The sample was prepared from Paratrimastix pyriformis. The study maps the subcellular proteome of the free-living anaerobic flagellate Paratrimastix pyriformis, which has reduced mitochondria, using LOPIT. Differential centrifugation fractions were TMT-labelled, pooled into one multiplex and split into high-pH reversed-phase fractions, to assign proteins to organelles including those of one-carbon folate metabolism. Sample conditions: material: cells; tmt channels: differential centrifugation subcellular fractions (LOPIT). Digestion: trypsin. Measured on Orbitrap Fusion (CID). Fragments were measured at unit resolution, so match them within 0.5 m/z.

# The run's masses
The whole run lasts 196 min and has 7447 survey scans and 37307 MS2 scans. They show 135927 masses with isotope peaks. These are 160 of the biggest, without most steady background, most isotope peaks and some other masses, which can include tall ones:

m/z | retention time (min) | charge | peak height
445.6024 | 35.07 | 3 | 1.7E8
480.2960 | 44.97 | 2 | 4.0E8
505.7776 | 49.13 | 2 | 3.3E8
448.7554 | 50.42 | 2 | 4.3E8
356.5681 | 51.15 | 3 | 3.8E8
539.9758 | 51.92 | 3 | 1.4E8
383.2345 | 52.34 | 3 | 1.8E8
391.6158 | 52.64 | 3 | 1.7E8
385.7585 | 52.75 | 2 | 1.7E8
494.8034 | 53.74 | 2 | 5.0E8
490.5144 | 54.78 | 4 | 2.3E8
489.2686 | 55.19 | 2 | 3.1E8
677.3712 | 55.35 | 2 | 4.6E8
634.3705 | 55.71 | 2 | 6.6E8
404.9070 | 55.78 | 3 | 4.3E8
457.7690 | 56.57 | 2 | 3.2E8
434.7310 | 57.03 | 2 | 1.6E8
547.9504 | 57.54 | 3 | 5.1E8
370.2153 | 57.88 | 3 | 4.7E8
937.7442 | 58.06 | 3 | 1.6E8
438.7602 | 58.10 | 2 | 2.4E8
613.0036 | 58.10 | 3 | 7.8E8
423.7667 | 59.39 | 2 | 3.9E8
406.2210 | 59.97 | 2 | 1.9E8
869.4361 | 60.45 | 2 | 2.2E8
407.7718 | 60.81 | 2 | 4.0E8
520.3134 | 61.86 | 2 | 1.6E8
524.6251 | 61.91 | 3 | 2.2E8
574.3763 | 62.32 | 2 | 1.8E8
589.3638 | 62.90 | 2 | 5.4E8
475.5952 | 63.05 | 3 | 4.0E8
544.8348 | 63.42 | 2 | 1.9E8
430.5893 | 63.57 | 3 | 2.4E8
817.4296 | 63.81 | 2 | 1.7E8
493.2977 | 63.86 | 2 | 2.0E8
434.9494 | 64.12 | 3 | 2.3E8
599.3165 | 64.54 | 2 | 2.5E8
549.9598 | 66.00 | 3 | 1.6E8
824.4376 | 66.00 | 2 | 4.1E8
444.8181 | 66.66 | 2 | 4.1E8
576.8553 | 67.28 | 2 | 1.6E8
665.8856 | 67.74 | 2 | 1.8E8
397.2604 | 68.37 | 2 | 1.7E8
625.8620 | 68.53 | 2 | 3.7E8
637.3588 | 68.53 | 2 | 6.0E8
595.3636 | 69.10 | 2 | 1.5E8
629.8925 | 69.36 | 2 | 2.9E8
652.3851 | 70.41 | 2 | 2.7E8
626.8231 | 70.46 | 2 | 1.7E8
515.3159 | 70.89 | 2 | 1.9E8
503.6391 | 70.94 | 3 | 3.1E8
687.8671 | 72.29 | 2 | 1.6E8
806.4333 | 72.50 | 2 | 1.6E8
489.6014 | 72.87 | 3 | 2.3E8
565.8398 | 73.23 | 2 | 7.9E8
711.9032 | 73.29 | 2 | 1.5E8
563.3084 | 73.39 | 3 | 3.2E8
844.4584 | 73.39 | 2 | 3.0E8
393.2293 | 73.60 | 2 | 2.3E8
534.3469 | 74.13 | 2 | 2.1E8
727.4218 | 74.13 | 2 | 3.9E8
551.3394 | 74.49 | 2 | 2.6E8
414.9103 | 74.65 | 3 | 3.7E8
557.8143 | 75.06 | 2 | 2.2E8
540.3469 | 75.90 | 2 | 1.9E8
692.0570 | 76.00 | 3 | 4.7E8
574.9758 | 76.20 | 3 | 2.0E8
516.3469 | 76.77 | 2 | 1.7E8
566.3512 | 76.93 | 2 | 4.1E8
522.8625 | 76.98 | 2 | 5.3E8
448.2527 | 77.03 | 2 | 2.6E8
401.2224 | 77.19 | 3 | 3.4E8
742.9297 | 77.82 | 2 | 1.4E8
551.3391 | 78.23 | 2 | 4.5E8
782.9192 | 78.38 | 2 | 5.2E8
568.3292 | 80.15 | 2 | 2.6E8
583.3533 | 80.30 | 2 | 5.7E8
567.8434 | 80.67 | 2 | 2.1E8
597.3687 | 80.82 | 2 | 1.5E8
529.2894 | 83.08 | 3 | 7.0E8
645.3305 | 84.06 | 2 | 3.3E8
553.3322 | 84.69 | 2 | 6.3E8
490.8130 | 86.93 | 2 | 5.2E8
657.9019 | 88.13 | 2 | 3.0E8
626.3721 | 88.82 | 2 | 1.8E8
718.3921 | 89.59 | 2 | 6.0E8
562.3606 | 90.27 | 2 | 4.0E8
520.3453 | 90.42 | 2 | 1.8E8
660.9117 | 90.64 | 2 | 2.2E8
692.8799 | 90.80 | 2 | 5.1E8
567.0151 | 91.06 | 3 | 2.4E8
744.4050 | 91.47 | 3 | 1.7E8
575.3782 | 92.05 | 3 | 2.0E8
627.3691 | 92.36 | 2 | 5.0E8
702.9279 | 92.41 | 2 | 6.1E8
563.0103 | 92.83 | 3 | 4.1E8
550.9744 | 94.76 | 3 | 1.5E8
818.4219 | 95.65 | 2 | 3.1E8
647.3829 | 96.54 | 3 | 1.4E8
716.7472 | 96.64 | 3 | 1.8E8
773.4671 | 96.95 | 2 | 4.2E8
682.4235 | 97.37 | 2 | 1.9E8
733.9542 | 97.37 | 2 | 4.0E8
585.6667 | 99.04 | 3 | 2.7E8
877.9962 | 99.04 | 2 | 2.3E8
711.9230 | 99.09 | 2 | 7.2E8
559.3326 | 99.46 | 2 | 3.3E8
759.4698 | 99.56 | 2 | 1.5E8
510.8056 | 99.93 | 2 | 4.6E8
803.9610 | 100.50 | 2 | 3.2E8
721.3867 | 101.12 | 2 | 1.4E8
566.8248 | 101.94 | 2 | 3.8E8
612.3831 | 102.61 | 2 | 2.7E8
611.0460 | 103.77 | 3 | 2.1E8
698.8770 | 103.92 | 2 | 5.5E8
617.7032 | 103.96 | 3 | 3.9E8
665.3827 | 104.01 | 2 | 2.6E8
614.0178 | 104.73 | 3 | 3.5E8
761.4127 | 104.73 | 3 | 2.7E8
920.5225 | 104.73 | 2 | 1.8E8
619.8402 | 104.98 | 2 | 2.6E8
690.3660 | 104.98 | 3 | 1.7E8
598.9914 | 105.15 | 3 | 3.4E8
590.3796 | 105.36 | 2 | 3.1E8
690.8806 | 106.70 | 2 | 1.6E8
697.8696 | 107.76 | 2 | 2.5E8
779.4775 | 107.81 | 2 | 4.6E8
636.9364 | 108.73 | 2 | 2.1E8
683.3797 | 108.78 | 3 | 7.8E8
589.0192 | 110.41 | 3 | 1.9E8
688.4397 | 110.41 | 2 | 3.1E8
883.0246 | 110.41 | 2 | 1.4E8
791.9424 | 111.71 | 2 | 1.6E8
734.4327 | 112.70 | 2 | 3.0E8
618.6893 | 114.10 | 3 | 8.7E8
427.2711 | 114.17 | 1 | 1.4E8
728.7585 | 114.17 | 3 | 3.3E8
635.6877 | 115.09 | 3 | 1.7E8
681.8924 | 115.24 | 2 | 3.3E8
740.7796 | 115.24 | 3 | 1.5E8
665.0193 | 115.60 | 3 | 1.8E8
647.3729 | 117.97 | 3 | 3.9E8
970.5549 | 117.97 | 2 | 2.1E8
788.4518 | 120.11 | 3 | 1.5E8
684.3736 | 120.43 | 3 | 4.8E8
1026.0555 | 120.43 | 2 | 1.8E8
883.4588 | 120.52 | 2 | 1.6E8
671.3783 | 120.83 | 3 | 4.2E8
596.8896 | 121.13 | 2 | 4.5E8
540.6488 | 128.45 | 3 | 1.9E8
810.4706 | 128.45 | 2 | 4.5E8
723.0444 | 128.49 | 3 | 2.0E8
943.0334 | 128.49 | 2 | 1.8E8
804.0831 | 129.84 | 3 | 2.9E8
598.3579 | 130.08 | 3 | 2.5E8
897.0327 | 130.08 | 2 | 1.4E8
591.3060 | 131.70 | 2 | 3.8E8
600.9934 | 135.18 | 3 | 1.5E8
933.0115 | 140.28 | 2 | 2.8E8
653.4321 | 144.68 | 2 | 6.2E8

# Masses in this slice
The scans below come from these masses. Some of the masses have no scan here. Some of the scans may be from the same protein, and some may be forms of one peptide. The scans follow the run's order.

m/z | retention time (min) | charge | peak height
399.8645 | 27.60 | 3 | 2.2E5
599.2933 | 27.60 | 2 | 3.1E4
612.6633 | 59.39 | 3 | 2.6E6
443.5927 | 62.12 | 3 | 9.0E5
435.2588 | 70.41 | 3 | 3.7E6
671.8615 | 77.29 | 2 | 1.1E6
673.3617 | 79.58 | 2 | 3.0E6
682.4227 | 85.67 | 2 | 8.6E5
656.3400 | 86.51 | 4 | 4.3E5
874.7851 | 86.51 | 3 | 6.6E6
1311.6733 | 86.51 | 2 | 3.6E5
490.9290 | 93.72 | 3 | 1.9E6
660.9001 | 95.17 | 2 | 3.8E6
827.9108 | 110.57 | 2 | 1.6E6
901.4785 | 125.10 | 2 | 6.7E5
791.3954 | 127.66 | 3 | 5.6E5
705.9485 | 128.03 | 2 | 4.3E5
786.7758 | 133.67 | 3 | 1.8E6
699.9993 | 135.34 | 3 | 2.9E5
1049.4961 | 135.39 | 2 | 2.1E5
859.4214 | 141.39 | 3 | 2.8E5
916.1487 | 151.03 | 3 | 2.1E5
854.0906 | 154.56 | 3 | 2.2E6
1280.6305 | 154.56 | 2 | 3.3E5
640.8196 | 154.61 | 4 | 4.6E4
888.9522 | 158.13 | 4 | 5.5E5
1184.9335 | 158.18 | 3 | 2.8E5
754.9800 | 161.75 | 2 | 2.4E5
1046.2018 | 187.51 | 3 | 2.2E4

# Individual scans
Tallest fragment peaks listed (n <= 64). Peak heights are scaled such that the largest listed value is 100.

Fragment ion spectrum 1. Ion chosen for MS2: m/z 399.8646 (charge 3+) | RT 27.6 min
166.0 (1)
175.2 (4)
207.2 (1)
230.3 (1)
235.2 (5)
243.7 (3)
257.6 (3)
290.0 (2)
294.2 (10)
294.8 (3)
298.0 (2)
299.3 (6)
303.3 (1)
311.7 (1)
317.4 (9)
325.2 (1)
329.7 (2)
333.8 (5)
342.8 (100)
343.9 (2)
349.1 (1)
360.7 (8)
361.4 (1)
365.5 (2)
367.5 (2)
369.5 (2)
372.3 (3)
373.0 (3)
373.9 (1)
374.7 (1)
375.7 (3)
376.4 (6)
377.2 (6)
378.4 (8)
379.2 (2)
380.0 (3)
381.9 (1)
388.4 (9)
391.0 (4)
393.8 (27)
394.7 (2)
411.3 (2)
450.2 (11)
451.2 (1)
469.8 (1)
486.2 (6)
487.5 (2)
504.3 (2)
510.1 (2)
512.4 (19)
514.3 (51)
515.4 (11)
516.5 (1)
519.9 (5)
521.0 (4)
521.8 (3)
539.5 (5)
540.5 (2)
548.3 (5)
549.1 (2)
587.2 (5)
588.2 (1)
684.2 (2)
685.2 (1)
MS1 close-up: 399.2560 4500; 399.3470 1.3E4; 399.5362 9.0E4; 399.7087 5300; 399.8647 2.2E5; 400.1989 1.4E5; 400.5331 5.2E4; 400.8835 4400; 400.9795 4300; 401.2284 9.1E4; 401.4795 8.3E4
Best hit: (+229.16)-FHPHC(+57.02)DR
Est. probability: 99%
Identified fragments:
175.2: y1
450.2: y3
587.2: y4
294.2: y4 2+
684.2: y5
342.8: y5 2+
377.2: b1
514.3: b2
257.6: b2 2+
512.4: b6 2+
486.2: a2
451.2: y3 13C
515.4: b2 13C
588.2: y4 13C
685.2: y5 13C

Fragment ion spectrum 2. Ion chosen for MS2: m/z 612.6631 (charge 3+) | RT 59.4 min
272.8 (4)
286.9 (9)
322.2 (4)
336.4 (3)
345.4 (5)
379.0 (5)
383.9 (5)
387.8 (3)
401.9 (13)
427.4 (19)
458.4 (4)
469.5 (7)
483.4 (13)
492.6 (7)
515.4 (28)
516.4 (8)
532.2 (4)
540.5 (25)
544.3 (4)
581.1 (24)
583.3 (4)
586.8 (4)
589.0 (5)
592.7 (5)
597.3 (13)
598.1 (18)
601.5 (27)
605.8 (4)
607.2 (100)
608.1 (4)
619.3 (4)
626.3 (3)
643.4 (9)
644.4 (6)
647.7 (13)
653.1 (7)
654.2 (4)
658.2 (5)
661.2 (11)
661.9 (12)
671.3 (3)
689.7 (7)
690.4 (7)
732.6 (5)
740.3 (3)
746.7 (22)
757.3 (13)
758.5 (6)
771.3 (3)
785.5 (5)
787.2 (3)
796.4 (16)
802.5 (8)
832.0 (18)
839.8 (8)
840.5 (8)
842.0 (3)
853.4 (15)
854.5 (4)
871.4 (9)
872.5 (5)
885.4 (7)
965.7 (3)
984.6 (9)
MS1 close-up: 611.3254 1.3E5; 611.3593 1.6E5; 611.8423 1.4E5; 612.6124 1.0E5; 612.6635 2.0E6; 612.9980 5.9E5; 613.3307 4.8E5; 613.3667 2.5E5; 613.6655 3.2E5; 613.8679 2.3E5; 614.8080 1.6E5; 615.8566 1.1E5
Best hit: (+229.16)-RGEVMYNNQGLVAR
Est. probability: 99%
Identified fragments:
458.4: y4
515.4: y5
643.4: y6
757.3: y7
871.4: y8
583.3: y10 2+
286.9: b3 2+
671.3: b4
802.5: b5
401.9: b5 2+
483.4: b6 2+
540.5: b7 2+
597.3: b8 2+
661.2: b9 2+
746.7: b11 2+
544.3: a3
516.4: y5 13C
758.5: y7 13C
872.5: y8 13C

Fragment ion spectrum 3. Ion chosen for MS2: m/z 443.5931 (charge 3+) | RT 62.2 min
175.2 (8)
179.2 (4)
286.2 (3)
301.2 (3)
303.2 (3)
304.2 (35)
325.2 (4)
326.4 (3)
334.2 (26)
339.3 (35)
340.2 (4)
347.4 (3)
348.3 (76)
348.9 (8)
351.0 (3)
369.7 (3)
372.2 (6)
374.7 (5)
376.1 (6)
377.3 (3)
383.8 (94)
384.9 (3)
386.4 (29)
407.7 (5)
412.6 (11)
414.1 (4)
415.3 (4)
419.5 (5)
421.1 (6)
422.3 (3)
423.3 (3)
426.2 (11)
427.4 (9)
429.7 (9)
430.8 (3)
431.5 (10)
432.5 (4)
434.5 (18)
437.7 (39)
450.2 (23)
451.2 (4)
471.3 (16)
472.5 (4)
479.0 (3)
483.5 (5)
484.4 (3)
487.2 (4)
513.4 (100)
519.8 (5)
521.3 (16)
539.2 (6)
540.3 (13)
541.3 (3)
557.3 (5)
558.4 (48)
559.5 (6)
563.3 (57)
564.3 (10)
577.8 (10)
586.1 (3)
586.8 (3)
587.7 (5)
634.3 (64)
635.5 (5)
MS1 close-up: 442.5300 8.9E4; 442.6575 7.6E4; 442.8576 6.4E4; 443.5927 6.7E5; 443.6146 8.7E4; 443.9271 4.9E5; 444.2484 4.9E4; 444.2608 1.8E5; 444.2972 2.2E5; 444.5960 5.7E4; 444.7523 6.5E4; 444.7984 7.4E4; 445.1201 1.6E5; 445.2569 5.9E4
Best hit: (+229.16)-AAVSHALFQR
Est. probability: 99%
Identified fragments:
175.2: y1
303.2: y2
450.2: y3
563.3: y4
634.3: y5
386.4: y6 2+
429.7: y7 2+
301.2: b1
372.2: b2
471.3: b3
558.4: b4
348.3: b5 2+
383.8: b6 2+
577.8: b9 2+
540.3: b4-H2O
339.3: b5-H2O 2+
437.7: precursor-H2O 3+
451.2: y3 13C
472.5: b3 13C
541.3: b4-H2O 13C
559.5: b4 13C
564.3: y4 13C
635.5: y5 13C

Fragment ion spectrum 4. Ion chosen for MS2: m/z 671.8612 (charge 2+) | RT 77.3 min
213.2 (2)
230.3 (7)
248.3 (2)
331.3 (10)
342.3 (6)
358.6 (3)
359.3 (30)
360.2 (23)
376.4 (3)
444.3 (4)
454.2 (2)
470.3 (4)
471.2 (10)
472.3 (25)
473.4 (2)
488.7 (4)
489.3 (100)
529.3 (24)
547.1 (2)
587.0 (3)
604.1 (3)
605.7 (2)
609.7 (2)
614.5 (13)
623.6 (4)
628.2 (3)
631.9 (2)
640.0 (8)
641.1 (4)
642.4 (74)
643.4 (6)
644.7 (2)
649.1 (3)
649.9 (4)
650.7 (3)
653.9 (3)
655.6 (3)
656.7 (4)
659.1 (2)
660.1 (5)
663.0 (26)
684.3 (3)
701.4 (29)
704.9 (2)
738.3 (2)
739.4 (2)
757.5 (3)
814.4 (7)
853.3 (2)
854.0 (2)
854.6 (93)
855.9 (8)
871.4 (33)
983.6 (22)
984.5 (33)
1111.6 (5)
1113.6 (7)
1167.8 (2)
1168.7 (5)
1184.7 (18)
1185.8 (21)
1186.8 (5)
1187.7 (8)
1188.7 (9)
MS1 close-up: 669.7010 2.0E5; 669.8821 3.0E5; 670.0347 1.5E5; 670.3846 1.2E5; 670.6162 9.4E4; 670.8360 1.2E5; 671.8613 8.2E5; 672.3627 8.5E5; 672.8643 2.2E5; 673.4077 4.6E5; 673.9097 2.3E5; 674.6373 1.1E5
Best hit: (+229.16)-EIGLPDEQGR
Est. probability: 99%
Identified fragments:
360.2: y3
489.3: y4
701.4: y6
814.4: y7
871.4: y8
984.5: y9
359.3: b1
472.3: b2
529.3: b3
642.4: b4
739.4: b5
854.6: b6
983.6: b7
1111.6: b8
1168.7: b9
471.2: y4-H2O
684.3: y6-NH3
331.3: a1
444.3: a2
614.5: a4
663.0: precursor-H2O 2+
473.4: b2 13C
643.4: b4 13C

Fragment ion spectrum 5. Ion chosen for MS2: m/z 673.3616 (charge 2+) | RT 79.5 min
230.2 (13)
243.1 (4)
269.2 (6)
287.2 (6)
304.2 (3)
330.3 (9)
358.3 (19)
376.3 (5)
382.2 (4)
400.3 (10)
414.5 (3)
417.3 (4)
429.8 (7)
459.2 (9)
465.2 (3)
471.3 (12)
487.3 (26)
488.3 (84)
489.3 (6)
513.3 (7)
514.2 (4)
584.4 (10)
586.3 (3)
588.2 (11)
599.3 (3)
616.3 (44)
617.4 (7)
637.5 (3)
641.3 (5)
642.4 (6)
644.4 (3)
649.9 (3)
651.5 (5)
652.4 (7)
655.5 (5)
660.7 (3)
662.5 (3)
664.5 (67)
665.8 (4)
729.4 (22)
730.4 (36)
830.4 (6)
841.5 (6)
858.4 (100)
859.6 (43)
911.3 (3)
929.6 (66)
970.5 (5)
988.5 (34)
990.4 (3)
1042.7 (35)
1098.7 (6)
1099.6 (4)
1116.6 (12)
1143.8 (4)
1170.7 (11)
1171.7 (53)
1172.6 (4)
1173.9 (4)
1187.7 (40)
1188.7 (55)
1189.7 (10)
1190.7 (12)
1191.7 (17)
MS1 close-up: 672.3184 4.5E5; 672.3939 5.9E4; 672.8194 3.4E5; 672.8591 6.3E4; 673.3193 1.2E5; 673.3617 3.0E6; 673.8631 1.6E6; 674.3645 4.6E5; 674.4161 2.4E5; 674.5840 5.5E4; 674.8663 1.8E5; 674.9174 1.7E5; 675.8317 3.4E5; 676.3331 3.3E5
Best hit: (+229.16)-QEELEALER
Est. probability: 99%
Identified fragments:
304.2: y2
417.3: y3
488.3: y4
730.4: y6
988.5: y8
358.3: b1
487.3: b2
616.3: b3
729.4: b4
858.4: b5
929.6: b6
1042.7: b7
1171.7: b8
287.2: y2-NH3
400.3: y3-NH3
471.3: y4-NH3
970.5: y8-H2O
330.3: a1
459.2: a2
664.5: precursor-H2O 2+
489.3: y4 13C
1172.6: b8 13C

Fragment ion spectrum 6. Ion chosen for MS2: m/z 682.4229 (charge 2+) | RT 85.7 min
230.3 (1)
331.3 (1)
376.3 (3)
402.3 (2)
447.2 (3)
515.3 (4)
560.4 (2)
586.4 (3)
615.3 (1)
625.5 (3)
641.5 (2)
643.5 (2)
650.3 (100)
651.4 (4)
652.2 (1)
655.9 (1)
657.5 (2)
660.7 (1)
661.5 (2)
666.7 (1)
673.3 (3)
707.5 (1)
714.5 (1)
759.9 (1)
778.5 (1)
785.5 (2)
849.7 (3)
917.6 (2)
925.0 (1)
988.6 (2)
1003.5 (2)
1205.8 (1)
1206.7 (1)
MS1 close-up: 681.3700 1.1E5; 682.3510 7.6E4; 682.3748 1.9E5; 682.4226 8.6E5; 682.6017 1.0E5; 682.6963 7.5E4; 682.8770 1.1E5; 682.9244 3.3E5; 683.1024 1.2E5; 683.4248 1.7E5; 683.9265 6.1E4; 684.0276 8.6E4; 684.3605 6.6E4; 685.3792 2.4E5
Best hit: (+229.16)-TAIAAM(+15.99)LAK(+229.16)
Est. probability: 90%
Identified fragments:
376.3: y1
447.2: y2
560.4: y3
849.7: y6
515.3: b3
586.4: b4
657.5: b5
673.3: precursor-H2O 2+

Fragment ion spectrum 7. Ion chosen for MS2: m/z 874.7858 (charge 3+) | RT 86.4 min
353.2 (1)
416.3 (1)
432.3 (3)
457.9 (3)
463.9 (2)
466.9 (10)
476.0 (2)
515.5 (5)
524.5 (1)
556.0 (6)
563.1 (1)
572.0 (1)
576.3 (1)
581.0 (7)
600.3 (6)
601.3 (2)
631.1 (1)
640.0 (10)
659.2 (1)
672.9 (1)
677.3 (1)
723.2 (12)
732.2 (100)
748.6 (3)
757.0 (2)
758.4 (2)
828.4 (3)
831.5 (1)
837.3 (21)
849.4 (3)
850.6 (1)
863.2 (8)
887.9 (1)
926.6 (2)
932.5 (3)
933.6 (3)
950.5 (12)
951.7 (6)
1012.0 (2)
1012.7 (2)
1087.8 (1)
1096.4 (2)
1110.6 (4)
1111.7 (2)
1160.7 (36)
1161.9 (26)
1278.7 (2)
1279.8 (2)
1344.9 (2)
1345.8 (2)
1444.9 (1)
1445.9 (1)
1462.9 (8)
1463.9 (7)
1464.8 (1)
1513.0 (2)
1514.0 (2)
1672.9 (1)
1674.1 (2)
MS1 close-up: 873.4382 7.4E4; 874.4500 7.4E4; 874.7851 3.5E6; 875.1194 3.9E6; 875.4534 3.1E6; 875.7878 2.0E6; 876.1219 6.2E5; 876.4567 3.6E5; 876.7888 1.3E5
Best hit: (+229.16)-SSTATATTPIPSPAPSPAGTPAPC(+57.02)R
Est. probability: 99%
Identified fragments:
432.3: y3
600.3: y5
758.4: y7
463.9: y9 2+
1110.6: y11
556.0: y11 2+
1278.7: y13
640.0: y13 2+
1462.9: y15
732.2: y15 2+
1672.9: y17
837.3: y17 2+
748.6: b6
950.5: b8
1160.7: b10
581.0: b10 2+
723.2: y15-H2O 2+
932.5: b8-H2O
466.9: b8-H2O 2+
601.3: y5 13C
951.7: b8 13C
1111.7: y11 13C
1161.9: b10 13C
1279.8: y13 13C
1463.9: y15 13C

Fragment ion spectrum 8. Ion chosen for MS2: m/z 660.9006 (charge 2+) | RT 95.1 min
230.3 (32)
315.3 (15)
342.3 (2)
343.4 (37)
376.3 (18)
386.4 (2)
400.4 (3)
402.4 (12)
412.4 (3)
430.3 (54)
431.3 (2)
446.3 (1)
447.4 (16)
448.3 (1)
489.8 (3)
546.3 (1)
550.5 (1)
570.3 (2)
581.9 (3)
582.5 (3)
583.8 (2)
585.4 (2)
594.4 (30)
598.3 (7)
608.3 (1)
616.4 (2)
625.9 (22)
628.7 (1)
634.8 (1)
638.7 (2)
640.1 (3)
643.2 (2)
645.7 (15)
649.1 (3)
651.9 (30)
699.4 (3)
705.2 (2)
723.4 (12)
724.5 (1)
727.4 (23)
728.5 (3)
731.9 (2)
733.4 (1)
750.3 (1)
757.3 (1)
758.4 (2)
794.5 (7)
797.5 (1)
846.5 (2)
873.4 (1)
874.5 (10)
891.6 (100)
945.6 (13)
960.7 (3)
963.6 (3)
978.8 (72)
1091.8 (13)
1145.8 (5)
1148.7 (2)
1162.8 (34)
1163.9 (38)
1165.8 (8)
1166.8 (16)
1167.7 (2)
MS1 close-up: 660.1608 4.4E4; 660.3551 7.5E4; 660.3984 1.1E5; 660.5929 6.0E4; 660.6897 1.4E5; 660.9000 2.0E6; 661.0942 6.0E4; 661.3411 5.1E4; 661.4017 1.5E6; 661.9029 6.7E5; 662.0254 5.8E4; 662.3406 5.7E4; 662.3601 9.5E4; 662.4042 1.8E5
Best hit: (+229.16)-LSPAEFAK(+229.16)
Est. probability: 99%
Identified fragments:
376.3: y1
447.4: y2
594.4: y3
723.4: y4
794.5: y5
891.6: y6
978.8: y7
489.8: y7 2+
343.4: b1
430.3: b2
598.3: b4
727.4: b5
874.5: b6
945.6: b7
960.7: y7-H2O
412.4: b2-H2O
315.3: a1
402.4: a2
699.4: a5
651.9: precursor-H2O 2+
431.3: b2 13C
448.3: y2 13C
724.5: y4 13C
728.5: b5 13C

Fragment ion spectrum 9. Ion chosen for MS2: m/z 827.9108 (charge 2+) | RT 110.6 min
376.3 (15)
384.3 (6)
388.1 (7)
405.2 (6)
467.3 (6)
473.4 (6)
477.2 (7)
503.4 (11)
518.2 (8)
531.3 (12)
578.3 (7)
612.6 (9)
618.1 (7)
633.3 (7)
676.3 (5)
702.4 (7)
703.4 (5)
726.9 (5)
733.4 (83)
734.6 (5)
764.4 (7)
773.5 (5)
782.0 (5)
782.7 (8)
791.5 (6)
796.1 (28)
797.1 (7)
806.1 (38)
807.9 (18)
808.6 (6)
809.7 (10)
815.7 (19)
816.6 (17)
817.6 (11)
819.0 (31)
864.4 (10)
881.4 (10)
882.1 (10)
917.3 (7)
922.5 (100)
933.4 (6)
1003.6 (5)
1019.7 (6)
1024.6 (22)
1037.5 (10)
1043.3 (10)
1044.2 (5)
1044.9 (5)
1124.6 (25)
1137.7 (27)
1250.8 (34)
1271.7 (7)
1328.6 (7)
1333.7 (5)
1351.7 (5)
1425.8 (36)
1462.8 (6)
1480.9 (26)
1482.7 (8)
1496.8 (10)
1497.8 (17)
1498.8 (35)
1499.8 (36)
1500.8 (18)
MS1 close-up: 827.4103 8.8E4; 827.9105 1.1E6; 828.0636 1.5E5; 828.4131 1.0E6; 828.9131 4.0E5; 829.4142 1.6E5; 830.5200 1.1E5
Best hit: (+229.16)-PGFSDMC(+57.02)IITER
Est. probability: 99%
Identified fragments:
405.2: y3
518.2: y4
791.5: y6
922.5: y7
1037.5: y8
1124.6: y9
1271.7: y10
1328.6: y11
384.3: b2
531.3: b3
733.4: b5
864.4: b6
1024.6: b7
1137.7: b8
1250.8: b9
1351.7: b10
1480.9: b11
773.5: y6-H2O
1019.7: y8-H2O
1333.7: b10-H2O
1462.8: b11-H2O
503.4: a3
819.0: precursor-H2O 2+

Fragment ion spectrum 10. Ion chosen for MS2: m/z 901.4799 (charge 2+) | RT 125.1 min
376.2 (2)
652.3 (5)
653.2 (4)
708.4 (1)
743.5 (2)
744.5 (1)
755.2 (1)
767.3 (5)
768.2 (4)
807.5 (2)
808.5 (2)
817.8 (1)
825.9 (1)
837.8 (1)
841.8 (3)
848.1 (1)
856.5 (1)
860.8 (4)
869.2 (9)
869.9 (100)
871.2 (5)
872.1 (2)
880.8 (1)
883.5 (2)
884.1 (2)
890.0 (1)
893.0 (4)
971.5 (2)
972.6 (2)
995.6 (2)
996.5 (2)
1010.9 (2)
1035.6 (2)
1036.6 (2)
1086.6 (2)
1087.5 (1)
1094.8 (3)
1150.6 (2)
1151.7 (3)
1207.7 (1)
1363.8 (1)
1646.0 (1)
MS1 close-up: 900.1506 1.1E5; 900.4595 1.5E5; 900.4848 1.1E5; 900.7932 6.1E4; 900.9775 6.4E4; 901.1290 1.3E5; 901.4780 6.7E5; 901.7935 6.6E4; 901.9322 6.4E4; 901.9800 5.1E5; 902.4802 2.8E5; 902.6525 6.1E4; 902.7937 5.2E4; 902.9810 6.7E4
Best hit: (+229.16)-M(+15.99)SMLVLDDFEK(+229.16)
Est. probability: 65%
Also possible: (+229.16)-MSM(+15.99)LVLDDFEK(+229.16) (confidence 20%)
Identified fragments (best match):
652.3: y3
767.3: y4
1094.8: y7
807.5: b5
1035.6: b7
1150.6: b8

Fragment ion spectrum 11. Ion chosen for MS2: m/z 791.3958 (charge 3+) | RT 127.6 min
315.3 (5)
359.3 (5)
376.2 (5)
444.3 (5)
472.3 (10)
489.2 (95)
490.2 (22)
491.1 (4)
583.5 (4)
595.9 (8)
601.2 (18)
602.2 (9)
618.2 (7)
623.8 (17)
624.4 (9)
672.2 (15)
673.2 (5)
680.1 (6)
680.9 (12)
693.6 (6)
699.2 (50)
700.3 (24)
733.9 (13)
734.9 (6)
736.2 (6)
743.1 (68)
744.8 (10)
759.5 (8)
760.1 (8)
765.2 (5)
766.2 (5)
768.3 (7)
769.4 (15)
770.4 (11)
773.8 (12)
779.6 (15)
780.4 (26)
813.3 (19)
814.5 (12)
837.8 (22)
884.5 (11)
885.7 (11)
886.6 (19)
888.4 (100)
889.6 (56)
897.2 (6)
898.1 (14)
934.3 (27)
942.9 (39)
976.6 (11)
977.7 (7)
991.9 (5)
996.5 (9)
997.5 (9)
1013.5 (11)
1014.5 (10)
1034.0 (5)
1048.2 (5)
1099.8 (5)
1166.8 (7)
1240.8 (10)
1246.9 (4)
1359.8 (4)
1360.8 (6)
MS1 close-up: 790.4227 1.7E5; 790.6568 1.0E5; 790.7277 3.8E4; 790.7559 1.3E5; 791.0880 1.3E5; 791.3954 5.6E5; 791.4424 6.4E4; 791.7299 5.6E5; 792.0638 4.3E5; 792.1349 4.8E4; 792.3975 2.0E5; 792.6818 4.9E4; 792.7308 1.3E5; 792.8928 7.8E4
Best hit: (+229.16)-C(+57.02)DINGVPNFIEANPLPGC(+57.02)R
Est. probability: 99%
Identified fragments:
489.2: y4
699.2: y6
813.3: y7
884.5: y8
1013.5: y9
743.1: y13 2+
991.9: y18 2+
618.2: b3
888.4: b6
623.8: b9 2+
1359.8: b10
744.8: b11 2+
780.4: b12 2+
837.8: b13 2+
942.9: b15 2+
472.3: y4-NH3
996.5: y9-NH3
733.9: y13-H2O 2+
490.2: y4 13C
700.3: y6 13C
889.6: b6 13C

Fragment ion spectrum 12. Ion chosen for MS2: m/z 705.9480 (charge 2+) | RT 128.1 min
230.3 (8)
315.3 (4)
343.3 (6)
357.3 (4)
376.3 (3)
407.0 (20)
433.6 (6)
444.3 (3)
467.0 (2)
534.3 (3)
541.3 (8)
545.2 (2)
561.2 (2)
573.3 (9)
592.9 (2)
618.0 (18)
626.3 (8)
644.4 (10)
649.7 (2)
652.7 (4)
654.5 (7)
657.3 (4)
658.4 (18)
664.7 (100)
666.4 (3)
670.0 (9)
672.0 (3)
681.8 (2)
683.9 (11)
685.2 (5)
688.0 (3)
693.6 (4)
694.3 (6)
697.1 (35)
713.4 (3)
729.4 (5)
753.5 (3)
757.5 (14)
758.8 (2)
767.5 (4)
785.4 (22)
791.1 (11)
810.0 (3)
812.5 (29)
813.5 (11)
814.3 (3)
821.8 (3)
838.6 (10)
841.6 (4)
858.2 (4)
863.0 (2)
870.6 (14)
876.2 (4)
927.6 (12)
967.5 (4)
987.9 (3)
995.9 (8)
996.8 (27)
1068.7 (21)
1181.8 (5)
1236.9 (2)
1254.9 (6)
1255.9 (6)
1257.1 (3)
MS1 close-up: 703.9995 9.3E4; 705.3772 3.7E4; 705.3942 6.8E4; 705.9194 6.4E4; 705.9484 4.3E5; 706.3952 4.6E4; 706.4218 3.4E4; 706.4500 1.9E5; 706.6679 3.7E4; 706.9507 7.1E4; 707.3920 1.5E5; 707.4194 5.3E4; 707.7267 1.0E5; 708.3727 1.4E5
Best hit: (+229.16)-LTEAILGPIVR
Est. probability: 99%
Identified fragments:
541.3: y5
654.5: y6
767.5: y7
838.6: y8
967.5: y9
1068.7: y10
343.3: b1
444.3: b2
573.3: b3
644.4: b4
757.5: b5
870.6: b6
927.6: b7
1236.9: b10
626.3: b4-H2O
315.3: a1
697.1: precursor-H2O 2+

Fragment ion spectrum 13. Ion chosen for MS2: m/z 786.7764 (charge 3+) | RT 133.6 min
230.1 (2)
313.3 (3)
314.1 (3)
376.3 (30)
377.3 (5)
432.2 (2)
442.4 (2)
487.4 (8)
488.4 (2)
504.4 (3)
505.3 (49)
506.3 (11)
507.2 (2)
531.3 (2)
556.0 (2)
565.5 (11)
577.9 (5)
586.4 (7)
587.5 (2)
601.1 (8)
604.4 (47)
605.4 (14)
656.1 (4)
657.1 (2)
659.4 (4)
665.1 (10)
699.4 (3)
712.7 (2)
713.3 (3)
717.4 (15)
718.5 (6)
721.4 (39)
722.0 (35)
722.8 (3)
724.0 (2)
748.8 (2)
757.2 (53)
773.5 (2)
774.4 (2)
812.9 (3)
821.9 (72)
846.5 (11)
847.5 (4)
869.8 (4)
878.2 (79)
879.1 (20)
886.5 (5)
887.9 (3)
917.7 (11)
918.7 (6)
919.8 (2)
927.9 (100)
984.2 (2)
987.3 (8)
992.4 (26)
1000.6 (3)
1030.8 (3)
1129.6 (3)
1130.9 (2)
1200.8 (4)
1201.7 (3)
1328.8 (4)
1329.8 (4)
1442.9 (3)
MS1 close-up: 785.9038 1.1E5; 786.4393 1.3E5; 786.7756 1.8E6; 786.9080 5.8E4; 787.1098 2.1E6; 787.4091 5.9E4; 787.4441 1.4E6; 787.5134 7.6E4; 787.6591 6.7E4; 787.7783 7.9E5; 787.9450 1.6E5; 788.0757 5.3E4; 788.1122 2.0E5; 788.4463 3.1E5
Best hit: (+229.16)-AMVGANLNEAQLAEIVEK(+229.16)
Est. probability: 99%
Identified fragments:
376.3: y1
505.3: y2
604.4: y3
717.4: y4
846.5: y5
917.7: y6
432.2: b2
531.3: b3
659.4: b5
773.5: b6
886.5: b7
1000.6: b8
1129.6: b9
565.5: b9 2+
1200.8: b10
601.1: b10 2+
1328.8: b11
665.1: b11 2+
721.4: b12 2+
757.2: b13 2+
821.9: b14 2+
878.2: b15 2+
927.9: b16 2+
992.4: b17 2+
487.4: y2-H2O
586.4: y3-H2O
699.4: y4-H2O
377.3: y1 13C
488.4: y2-H2O 13C
506.3: y2 13C
587.5: y3-H2O 13C
605.4: y3 13C
718.5: y4 13C
847.5: y5 13C
918.7: y6 13C
1201.7: b10 13C
1329.8: b11 13C

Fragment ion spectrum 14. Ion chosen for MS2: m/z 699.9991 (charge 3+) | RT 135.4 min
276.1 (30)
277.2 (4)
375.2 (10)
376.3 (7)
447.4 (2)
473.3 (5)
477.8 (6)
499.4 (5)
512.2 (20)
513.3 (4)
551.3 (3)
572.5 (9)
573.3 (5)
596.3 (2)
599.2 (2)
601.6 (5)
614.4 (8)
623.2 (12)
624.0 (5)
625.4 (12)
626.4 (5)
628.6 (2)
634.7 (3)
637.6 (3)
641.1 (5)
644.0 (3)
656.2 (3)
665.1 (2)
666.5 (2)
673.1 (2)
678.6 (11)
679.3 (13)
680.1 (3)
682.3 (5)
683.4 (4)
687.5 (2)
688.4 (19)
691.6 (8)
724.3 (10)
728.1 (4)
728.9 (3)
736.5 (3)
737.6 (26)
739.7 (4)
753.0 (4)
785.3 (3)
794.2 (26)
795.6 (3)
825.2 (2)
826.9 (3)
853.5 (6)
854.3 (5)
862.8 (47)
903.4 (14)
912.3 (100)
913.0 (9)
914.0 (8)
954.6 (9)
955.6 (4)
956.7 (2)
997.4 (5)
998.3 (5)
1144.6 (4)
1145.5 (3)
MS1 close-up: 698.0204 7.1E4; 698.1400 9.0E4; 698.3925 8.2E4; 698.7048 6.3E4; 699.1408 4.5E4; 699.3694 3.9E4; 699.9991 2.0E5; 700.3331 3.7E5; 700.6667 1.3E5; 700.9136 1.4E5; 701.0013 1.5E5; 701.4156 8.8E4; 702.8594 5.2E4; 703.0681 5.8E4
Best hit: (+229.16)-TYEMADGFTEVIHVPC(+57.02)
Est. probability: 99%
Identified fragments:
276.1: y2
375.2: y3
512.2: y4
625.4: y5
724.3: y6
853.5: y7
954.6: y8
477.8: y8 2+
551.3: y9 2+
673.1: y12 2+
1144.6: b8
737.6: b11 2+
794.2: b12 2+
862.8: b13 2+
912.3: b14 2+
614.4: b9-H2O 2+
623.2: b9 2+ or b3
513.3: y4 13C
626.4: y5 13C
955.6: y8 13C
1145.5: b8 13C

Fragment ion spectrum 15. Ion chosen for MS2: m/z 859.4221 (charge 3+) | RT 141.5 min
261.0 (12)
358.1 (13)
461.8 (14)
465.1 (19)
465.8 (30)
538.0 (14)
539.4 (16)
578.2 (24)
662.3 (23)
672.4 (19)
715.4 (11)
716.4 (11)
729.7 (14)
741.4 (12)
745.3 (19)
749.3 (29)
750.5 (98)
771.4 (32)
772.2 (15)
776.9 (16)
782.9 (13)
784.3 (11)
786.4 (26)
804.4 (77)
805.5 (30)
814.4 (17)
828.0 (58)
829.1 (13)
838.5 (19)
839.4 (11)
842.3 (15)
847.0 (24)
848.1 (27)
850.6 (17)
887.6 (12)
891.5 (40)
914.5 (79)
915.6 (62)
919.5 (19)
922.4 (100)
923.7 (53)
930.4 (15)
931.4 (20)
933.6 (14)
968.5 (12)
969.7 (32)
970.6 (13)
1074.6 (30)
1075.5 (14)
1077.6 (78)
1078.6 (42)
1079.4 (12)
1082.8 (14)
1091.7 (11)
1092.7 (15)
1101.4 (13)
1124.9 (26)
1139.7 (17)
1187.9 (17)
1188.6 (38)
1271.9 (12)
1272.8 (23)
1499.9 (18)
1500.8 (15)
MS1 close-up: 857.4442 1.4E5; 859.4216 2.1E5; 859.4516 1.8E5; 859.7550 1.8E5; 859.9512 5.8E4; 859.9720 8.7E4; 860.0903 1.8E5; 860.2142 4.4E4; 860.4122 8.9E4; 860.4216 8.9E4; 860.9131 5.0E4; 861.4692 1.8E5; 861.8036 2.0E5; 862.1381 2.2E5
Best hit: (+229.16)-EQAPQFFPYGM(+15.99)IPYGPAFDR
Est. probability: 60%
Identified fragments:
662.3: y6
922.4: y8
461.8: y8 2+
1499.9: y13
750.5: y13 2+
930.4: b6
1077.6: b7
771.4: b11 2+
828.0: b12 2+
1078.6: b7 13C
1500.8: y13 13C

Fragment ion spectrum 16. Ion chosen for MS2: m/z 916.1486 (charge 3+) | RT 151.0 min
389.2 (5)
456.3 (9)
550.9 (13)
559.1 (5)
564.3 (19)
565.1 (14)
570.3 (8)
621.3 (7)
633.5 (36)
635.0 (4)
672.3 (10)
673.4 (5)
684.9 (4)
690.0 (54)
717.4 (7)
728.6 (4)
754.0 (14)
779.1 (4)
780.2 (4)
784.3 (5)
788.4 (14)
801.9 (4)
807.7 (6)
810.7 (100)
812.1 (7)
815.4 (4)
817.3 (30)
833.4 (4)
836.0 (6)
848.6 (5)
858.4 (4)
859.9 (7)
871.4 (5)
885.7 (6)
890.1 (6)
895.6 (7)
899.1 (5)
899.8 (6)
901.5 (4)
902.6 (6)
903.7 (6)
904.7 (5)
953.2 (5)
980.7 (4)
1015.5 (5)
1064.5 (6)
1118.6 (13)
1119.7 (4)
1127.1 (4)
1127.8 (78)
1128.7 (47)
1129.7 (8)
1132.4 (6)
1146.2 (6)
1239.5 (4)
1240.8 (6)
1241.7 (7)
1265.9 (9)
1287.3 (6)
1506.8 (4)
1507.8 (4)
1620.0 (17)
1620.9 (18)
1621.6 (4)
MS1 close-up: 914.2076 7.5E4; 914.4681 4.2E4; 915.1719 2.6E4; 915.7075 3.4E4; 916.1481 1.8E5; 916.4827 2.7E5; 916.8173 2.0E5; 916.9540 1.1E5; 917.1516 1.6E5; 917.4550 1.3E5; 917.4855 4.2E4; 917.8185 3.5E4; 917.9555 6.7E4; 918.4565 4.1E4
Best hit: (+229.16)-SGAGGITESEFLQIPELAM(+15.99)NPLAR
Est. probability: 99%
Identified fragments:
456.3: y4
570.3: y5
717.4: y6
788.4: y7
901.5: y8
1127.8: y10
564.3: y10 2+
1240.8: y11
684.9: y12 2+
672.3: b6
902.6: b8
1118.6: b10
1265.9: b11
633.5: b11 2+
690.0: b12 2+
1506.8: b13
754.0: b13 2+
1620.0: b14
810.7: b14 2+
1015.5: b18 2+
1146.2: b20 2+
673.4: b6 13C
1119.7: b10 13C
1128.7: y10 13C
1507.8: b13 13C
1620.9: b14 13C

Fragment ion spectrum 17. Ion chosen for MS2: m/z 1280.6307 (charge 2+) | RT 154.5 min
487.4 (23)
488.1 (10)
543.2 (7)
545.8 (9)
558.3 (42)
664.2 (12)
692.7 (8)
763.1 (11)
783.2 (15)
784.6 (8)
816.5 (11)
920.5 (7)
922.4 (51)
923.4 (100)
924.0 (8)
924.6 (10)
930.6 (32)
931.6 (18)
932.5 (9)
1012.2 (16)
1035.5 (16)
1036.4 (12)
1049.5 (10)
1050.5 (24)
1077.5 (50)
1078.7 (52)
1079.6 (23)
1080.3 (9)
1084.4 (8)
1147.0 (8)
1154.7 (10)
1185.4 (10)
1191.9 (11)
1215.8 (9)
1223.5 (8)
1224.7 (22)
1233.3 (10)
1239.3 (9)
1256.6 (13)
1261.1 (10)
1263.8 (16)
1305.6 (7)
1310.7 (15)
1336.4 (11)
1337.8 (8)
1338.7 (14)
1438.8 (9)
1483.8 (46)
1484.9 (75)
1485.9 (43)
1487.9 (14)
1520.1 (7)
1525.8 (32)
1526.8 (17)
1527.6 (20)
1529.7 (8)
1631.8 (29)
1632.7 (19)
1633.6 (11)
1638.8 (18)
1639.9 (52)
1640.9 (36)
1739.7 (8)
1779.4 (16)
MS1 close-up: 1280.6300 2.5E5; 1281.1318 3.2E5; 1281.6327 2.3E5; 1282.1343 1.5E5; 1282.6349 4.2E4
Best hit: (+229.16)-EQAPQFFPYGMIPYGPAFDR
Est. probability: 90%
Identified fragments:
922.4: y8
1035.5: y9
1223.5: y11
1483.8: y13
487.4: b2
558.3: b3
783.2: b5
930.6: b6
1077.5: b7
1337.8: b9
1525.8: b11
1638.8: b12
1049.5: a7
931.6: b6 13C
1036.4: y9 13C
1526.8: b11 13C

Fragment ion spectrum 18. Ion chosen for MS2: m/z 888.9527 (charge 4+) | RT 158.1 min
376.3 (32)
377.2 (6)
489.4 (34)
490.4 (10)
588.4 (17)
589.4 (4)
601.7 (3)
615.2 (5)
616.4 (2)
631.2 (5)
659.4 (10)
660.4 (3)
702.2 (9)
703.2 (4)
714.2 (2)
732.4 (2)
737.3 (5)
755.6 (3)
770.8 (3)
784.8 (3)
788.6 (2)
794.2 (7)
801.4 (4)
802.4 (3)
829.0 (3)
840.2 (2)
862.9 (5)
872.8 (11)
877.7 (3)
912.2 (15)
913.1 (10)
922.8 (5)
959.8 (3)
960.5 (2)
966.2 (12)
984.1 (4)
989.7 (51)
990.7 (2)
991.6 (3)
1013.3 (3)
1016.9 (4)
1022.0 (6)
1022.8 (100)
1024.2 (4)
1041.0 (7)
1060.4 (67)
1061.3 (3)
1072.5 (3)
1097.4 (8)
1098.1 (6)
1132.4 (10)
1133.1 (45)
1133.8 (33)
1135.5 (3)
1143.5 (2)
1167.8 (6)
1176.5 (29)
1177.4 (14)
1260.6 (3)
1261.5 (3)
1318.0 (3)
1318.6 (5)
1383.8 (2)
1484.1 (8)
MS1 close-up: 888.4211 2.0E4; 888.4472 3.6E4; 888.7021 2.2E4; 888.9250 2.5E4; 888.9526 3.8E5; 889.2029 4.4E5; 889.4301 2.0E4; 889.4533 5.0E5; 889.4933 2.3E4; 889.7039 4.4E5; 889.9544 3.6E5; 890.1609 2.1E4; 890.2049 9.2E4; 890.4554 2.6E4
Best hit: (+229.16)-TYEMADGFTEVIHVPC(+57.02)LASPADMEAVLK(+229.16)
Est. probability: 98%
Identified fragments:
376.3: y1
489.4: y2
588.4: y3
659.4: y4
788.6: y5
984.1: y16 2+
912.2: b14 2+
960.5: b15 2+
1097.4: b17 2+
1132.4: b18 2+
1176.5: b19 2+
377.2: y1 13C
490.4: y2 13C
589.4: y3 13C
660.4: y4 13C

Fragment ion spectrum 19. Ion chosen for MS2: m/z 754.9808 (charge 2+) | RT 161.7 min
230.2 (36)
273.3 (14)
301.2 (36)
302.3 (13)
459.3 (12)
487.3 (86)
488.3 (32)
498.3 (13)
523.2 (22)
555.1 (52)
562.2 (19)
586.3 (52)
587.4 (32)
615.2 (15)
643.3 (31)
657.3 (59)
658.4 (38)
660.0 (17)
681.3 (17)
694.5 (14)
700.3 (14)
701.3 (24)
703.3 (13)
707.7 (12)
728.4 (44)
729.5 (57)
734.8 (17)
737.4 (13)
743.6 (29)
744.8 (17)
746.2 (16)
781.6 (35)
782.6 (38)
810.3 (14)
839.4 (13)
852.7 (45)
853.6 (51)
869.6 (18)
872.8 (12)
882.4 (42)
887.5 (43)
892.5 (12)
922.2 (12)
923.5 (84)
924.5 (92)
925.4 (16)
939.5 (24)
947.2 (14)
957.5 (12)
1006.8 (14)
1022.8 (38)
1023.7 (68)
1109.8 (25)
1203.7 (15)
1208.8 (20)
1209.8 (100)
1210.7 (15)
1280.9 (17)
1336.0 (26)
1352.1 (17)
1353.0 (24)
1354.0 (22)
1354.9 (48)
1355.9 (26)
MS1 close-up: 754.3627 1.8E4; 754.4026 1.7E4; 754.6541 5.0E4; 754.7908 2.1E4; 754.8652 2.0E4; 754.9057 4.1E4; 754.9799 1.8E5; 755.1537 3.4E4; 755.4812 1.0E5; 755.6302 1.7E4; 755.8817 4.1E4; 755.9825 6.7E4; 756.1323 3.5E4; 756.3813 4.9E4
Best hit: (+229.16)-AWVAAPLLGLLR
Est. probability: 70%
Identified fragments:
781.6: y7
852.7: y8
923.5: y9
1022.8: y10
1208.8: y11
301.2: b1
487.3: b2
586.3: b3
657.3: b4
728.4: b5
1203.7: b10-H2O
273.3: a1
459.3: a2
700.3: a5
746.2: precursor-H2O 2+
488.3: b2 13C

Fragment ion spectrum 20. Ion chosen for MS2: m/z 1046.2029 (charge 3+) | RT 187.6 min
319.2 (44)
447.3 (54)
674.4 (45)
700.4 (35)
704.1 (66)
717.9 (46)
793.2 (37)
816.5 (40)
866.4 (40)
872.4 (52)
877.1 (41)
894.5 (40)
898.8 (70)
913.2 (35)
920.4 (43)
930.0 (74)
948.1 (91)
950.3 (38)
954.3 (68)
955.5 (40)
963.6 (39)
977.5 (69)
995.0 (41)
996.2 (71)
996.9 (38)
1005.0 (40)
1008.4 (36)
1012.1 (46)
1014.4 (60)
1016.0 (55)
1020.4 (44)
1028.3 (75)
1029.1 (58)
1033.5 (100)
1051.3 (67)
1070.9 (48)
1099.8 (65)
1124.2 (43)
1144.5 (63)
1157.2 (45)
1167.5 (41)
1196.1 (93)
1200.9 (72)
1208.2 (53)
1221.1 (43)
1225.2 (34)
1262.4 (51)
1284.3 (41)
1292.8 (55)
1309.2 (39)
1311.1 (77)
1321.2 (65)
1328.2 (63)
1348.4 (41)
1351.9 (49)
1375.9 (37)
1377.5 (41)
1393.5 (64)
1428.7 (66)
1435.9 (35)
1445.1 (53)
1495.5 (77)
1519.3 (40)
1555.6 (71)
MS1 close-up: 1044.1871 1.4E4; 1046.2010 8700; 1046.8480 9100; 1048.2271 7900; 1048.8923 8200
Best hit: no confident match

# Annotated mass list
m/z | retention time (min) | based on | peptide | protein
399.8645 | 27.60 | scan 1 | (+229.16)-FHPHC(+57.02)DR | GDP-Man:Man(3)GlcNAc(2)-PP-Dol alpha-1,2-mannosyltransferase (A0ABQ8UI24)
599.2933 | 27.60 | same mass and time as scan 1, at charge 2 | (+229.16)-FHPHC(+57.02)DR | GDP-Man:Man(3)GlcNAc(2)-PP-Dol alpha-1,2-mannosyltransferase (A0ABQ8UI24)
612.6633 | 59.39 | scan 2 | (+229.16)-RGEVMYNNQGLVAR | GDP-Man:Man(3)GlcNAc(2)-PP-Dol alpha-1,2-mannosyltransferase (A0ABQ8UI24)
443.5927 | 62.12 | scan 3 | (+229.16)-AAVSHALFQR | Vesicle-fusing ATPase (A0ABQ8U9R8)
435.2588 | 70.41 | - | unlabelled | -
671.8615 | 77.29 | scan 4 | (+229.16)-EIGLPDEQGR | Vesicle-fusing ATPase (A0ABQ8U9R8)
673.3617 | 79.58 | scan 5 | (+229.16)-QEELEALER | Calcineurin subunit B (A0ABQ8UJF0)
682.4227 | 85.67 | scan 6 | (+229.16)-TAIAAM(+15.99)LAK(+229.16) | Vesicle-fusing ATPase (A0ABQ8U9R8)
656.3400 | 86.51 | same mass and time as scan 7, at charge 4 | (+229.16)-SSTATATTPIPSPAPSPAGTPAPC(+57.02)R | Vesicle-fusing ATPase (A0ABQ8U9R8)
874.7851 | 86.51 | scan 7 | (+229.16)-SSTATATTPIPSPAPSPAGTPAPC(+57.02)R | Vesicle-fusing ATPase (A0ABQ8U9R8)
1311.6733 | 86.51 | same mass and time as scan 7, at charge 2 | (+229.16)-SSTATATTPIPSPAPSPAGTPAPC(+57.02)R | Vesicle-fusing ATPase (A0ABQ8U9R8)
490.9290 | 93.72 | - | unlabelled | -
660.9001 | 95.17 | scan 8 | (+229.16)-LSPAEFAK(+229.16) | Calcineurin subunit B (A0ABQ8UJF0)
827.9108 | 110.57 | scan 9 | (+229.16)-PGFSDMC(+57.02)IITER | D-alanine--D-alanine ligase (A0ABQ8U680)
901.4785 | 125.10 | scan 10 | (+229.16)-M(+15.99)SMLVLDDFEK(+229.16) (site uncertain) | Vesicle-fusing ATPase (A0ABQ8U9R8)
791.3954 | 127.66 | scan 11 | (+229.16)-C(+57.02)DINGVPNFIEANPLPGC(+57.02)R | D-alanine--D-alanine ligase (A0ABQ8U680)
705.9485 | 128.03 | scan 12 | (+229.16)-LTEAILGPIVR | D-alanine--D-alanine ligase (A0ABQ8U680)
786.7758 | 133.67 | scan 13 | (+229.16)-AMVGANLNEAQLAEIVEK(+229.16) | Calcineurin subunit B (A0ABQ8UJF0)
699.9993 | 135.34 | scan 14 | (+229.16)-TYEMADGFTEVIHVPC(+57.02) | Vesicle-fusing ATPase (A0ABQ8U9R8)
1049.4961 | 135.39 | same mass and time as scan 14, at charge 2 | (+229.16)-TYEMADGFTEVIHVPC(+57.02) | Vesicle-fusing ATPase (A0ABQ8U9R8)
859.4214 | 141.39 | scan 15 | (+229.16)-EQAPQFFPYGM(+15.99)IPYGPAFDR (uncertain) | Vesicle-fusing ATPase (A0ABQ8U9R8), if the peptide is right
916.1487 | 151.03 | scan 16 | (+229.16)-SGAGGITESEFLQIPELAM(+15.99)NPLAR | Calcineurin subunit B (A0ABQ8UJF0)
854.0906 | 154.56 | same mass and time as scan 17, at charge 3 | (+229.16)-EQAPQFFPYGMIPYGPAFDR | Vesicle-fusing ATPase (A0ABQ8U9R8)
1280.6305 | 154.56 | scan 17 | (+229.16)-EQAPQFFPYGMIPYGPAFDR | Vesicle-fusing ATPase (A0ABQ8U9R8)
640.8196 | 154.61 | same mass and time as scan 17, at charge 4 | (+229.16)-EQAPQFFPYGMIPYGPAFDR | Vesicle-fusing ATPase (A0ABQ8U9R8)
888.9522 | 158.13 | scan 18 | (+229.16)-TYEMADGFTEVIHVPC(+57.02)LASPADMEAVLK(+229.16) | Vesicle-fusing ATPase (A0ABQ8U9R8)
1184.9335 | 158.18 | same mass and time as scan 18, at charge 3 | (+229.16)-TYEMADGFTEVIHVPC(+57.02)LASPADMEAVLK(+229.16) | Vesicle-fusing ATPase (A0ABQ8U9R8)
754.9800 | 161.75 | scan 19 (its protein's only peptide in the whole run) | (+229.16)-AWVAAPLLGLLR (uncertain) | Uncharacterized protein (A0ABQ8UMS7), if the peptide is right (rests on one peptide)
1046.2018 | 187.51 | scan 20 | unlabelled | -

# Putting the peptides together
- Scans 1 and 2: 2 peptides of GDP-Man:Man(3)GlcNAc(2)-PP-Dol alpha-1,2-mannosyltransferase (PAPYR_5396, A0ABQ8UI24). These scans cover residues 89-95 and 238-251 of its 562 residues.
- Scans 3, 4, 6, 7, 10, 14, 17 and 18: 8 peptides of Vesicle-fusing ATPase (PAPYR_9961, A0ABQ8U9R8). These scans cover residues 2-11, 55-64, 139-158, 192-200, 241-251, 361-388 and 439-463 of its 513 residues. Scan 15 may belong here too.
- Scans 5, 8, 13 and 16: 4 peptides of Calcineurin subunit B (PAPYR_6923, A0ABQ8UJF0). These scans cover residues 10-18, 40-63, 125-142 and 155-162 of its 177 residues.
- Scans 9, 11 and 12: 3 peptides of D-alanine--D-alanine ligase (PAPYR_10366, A0ABQ8U680). These scans cover residues 507-517 and 897-927 of its 980 residues.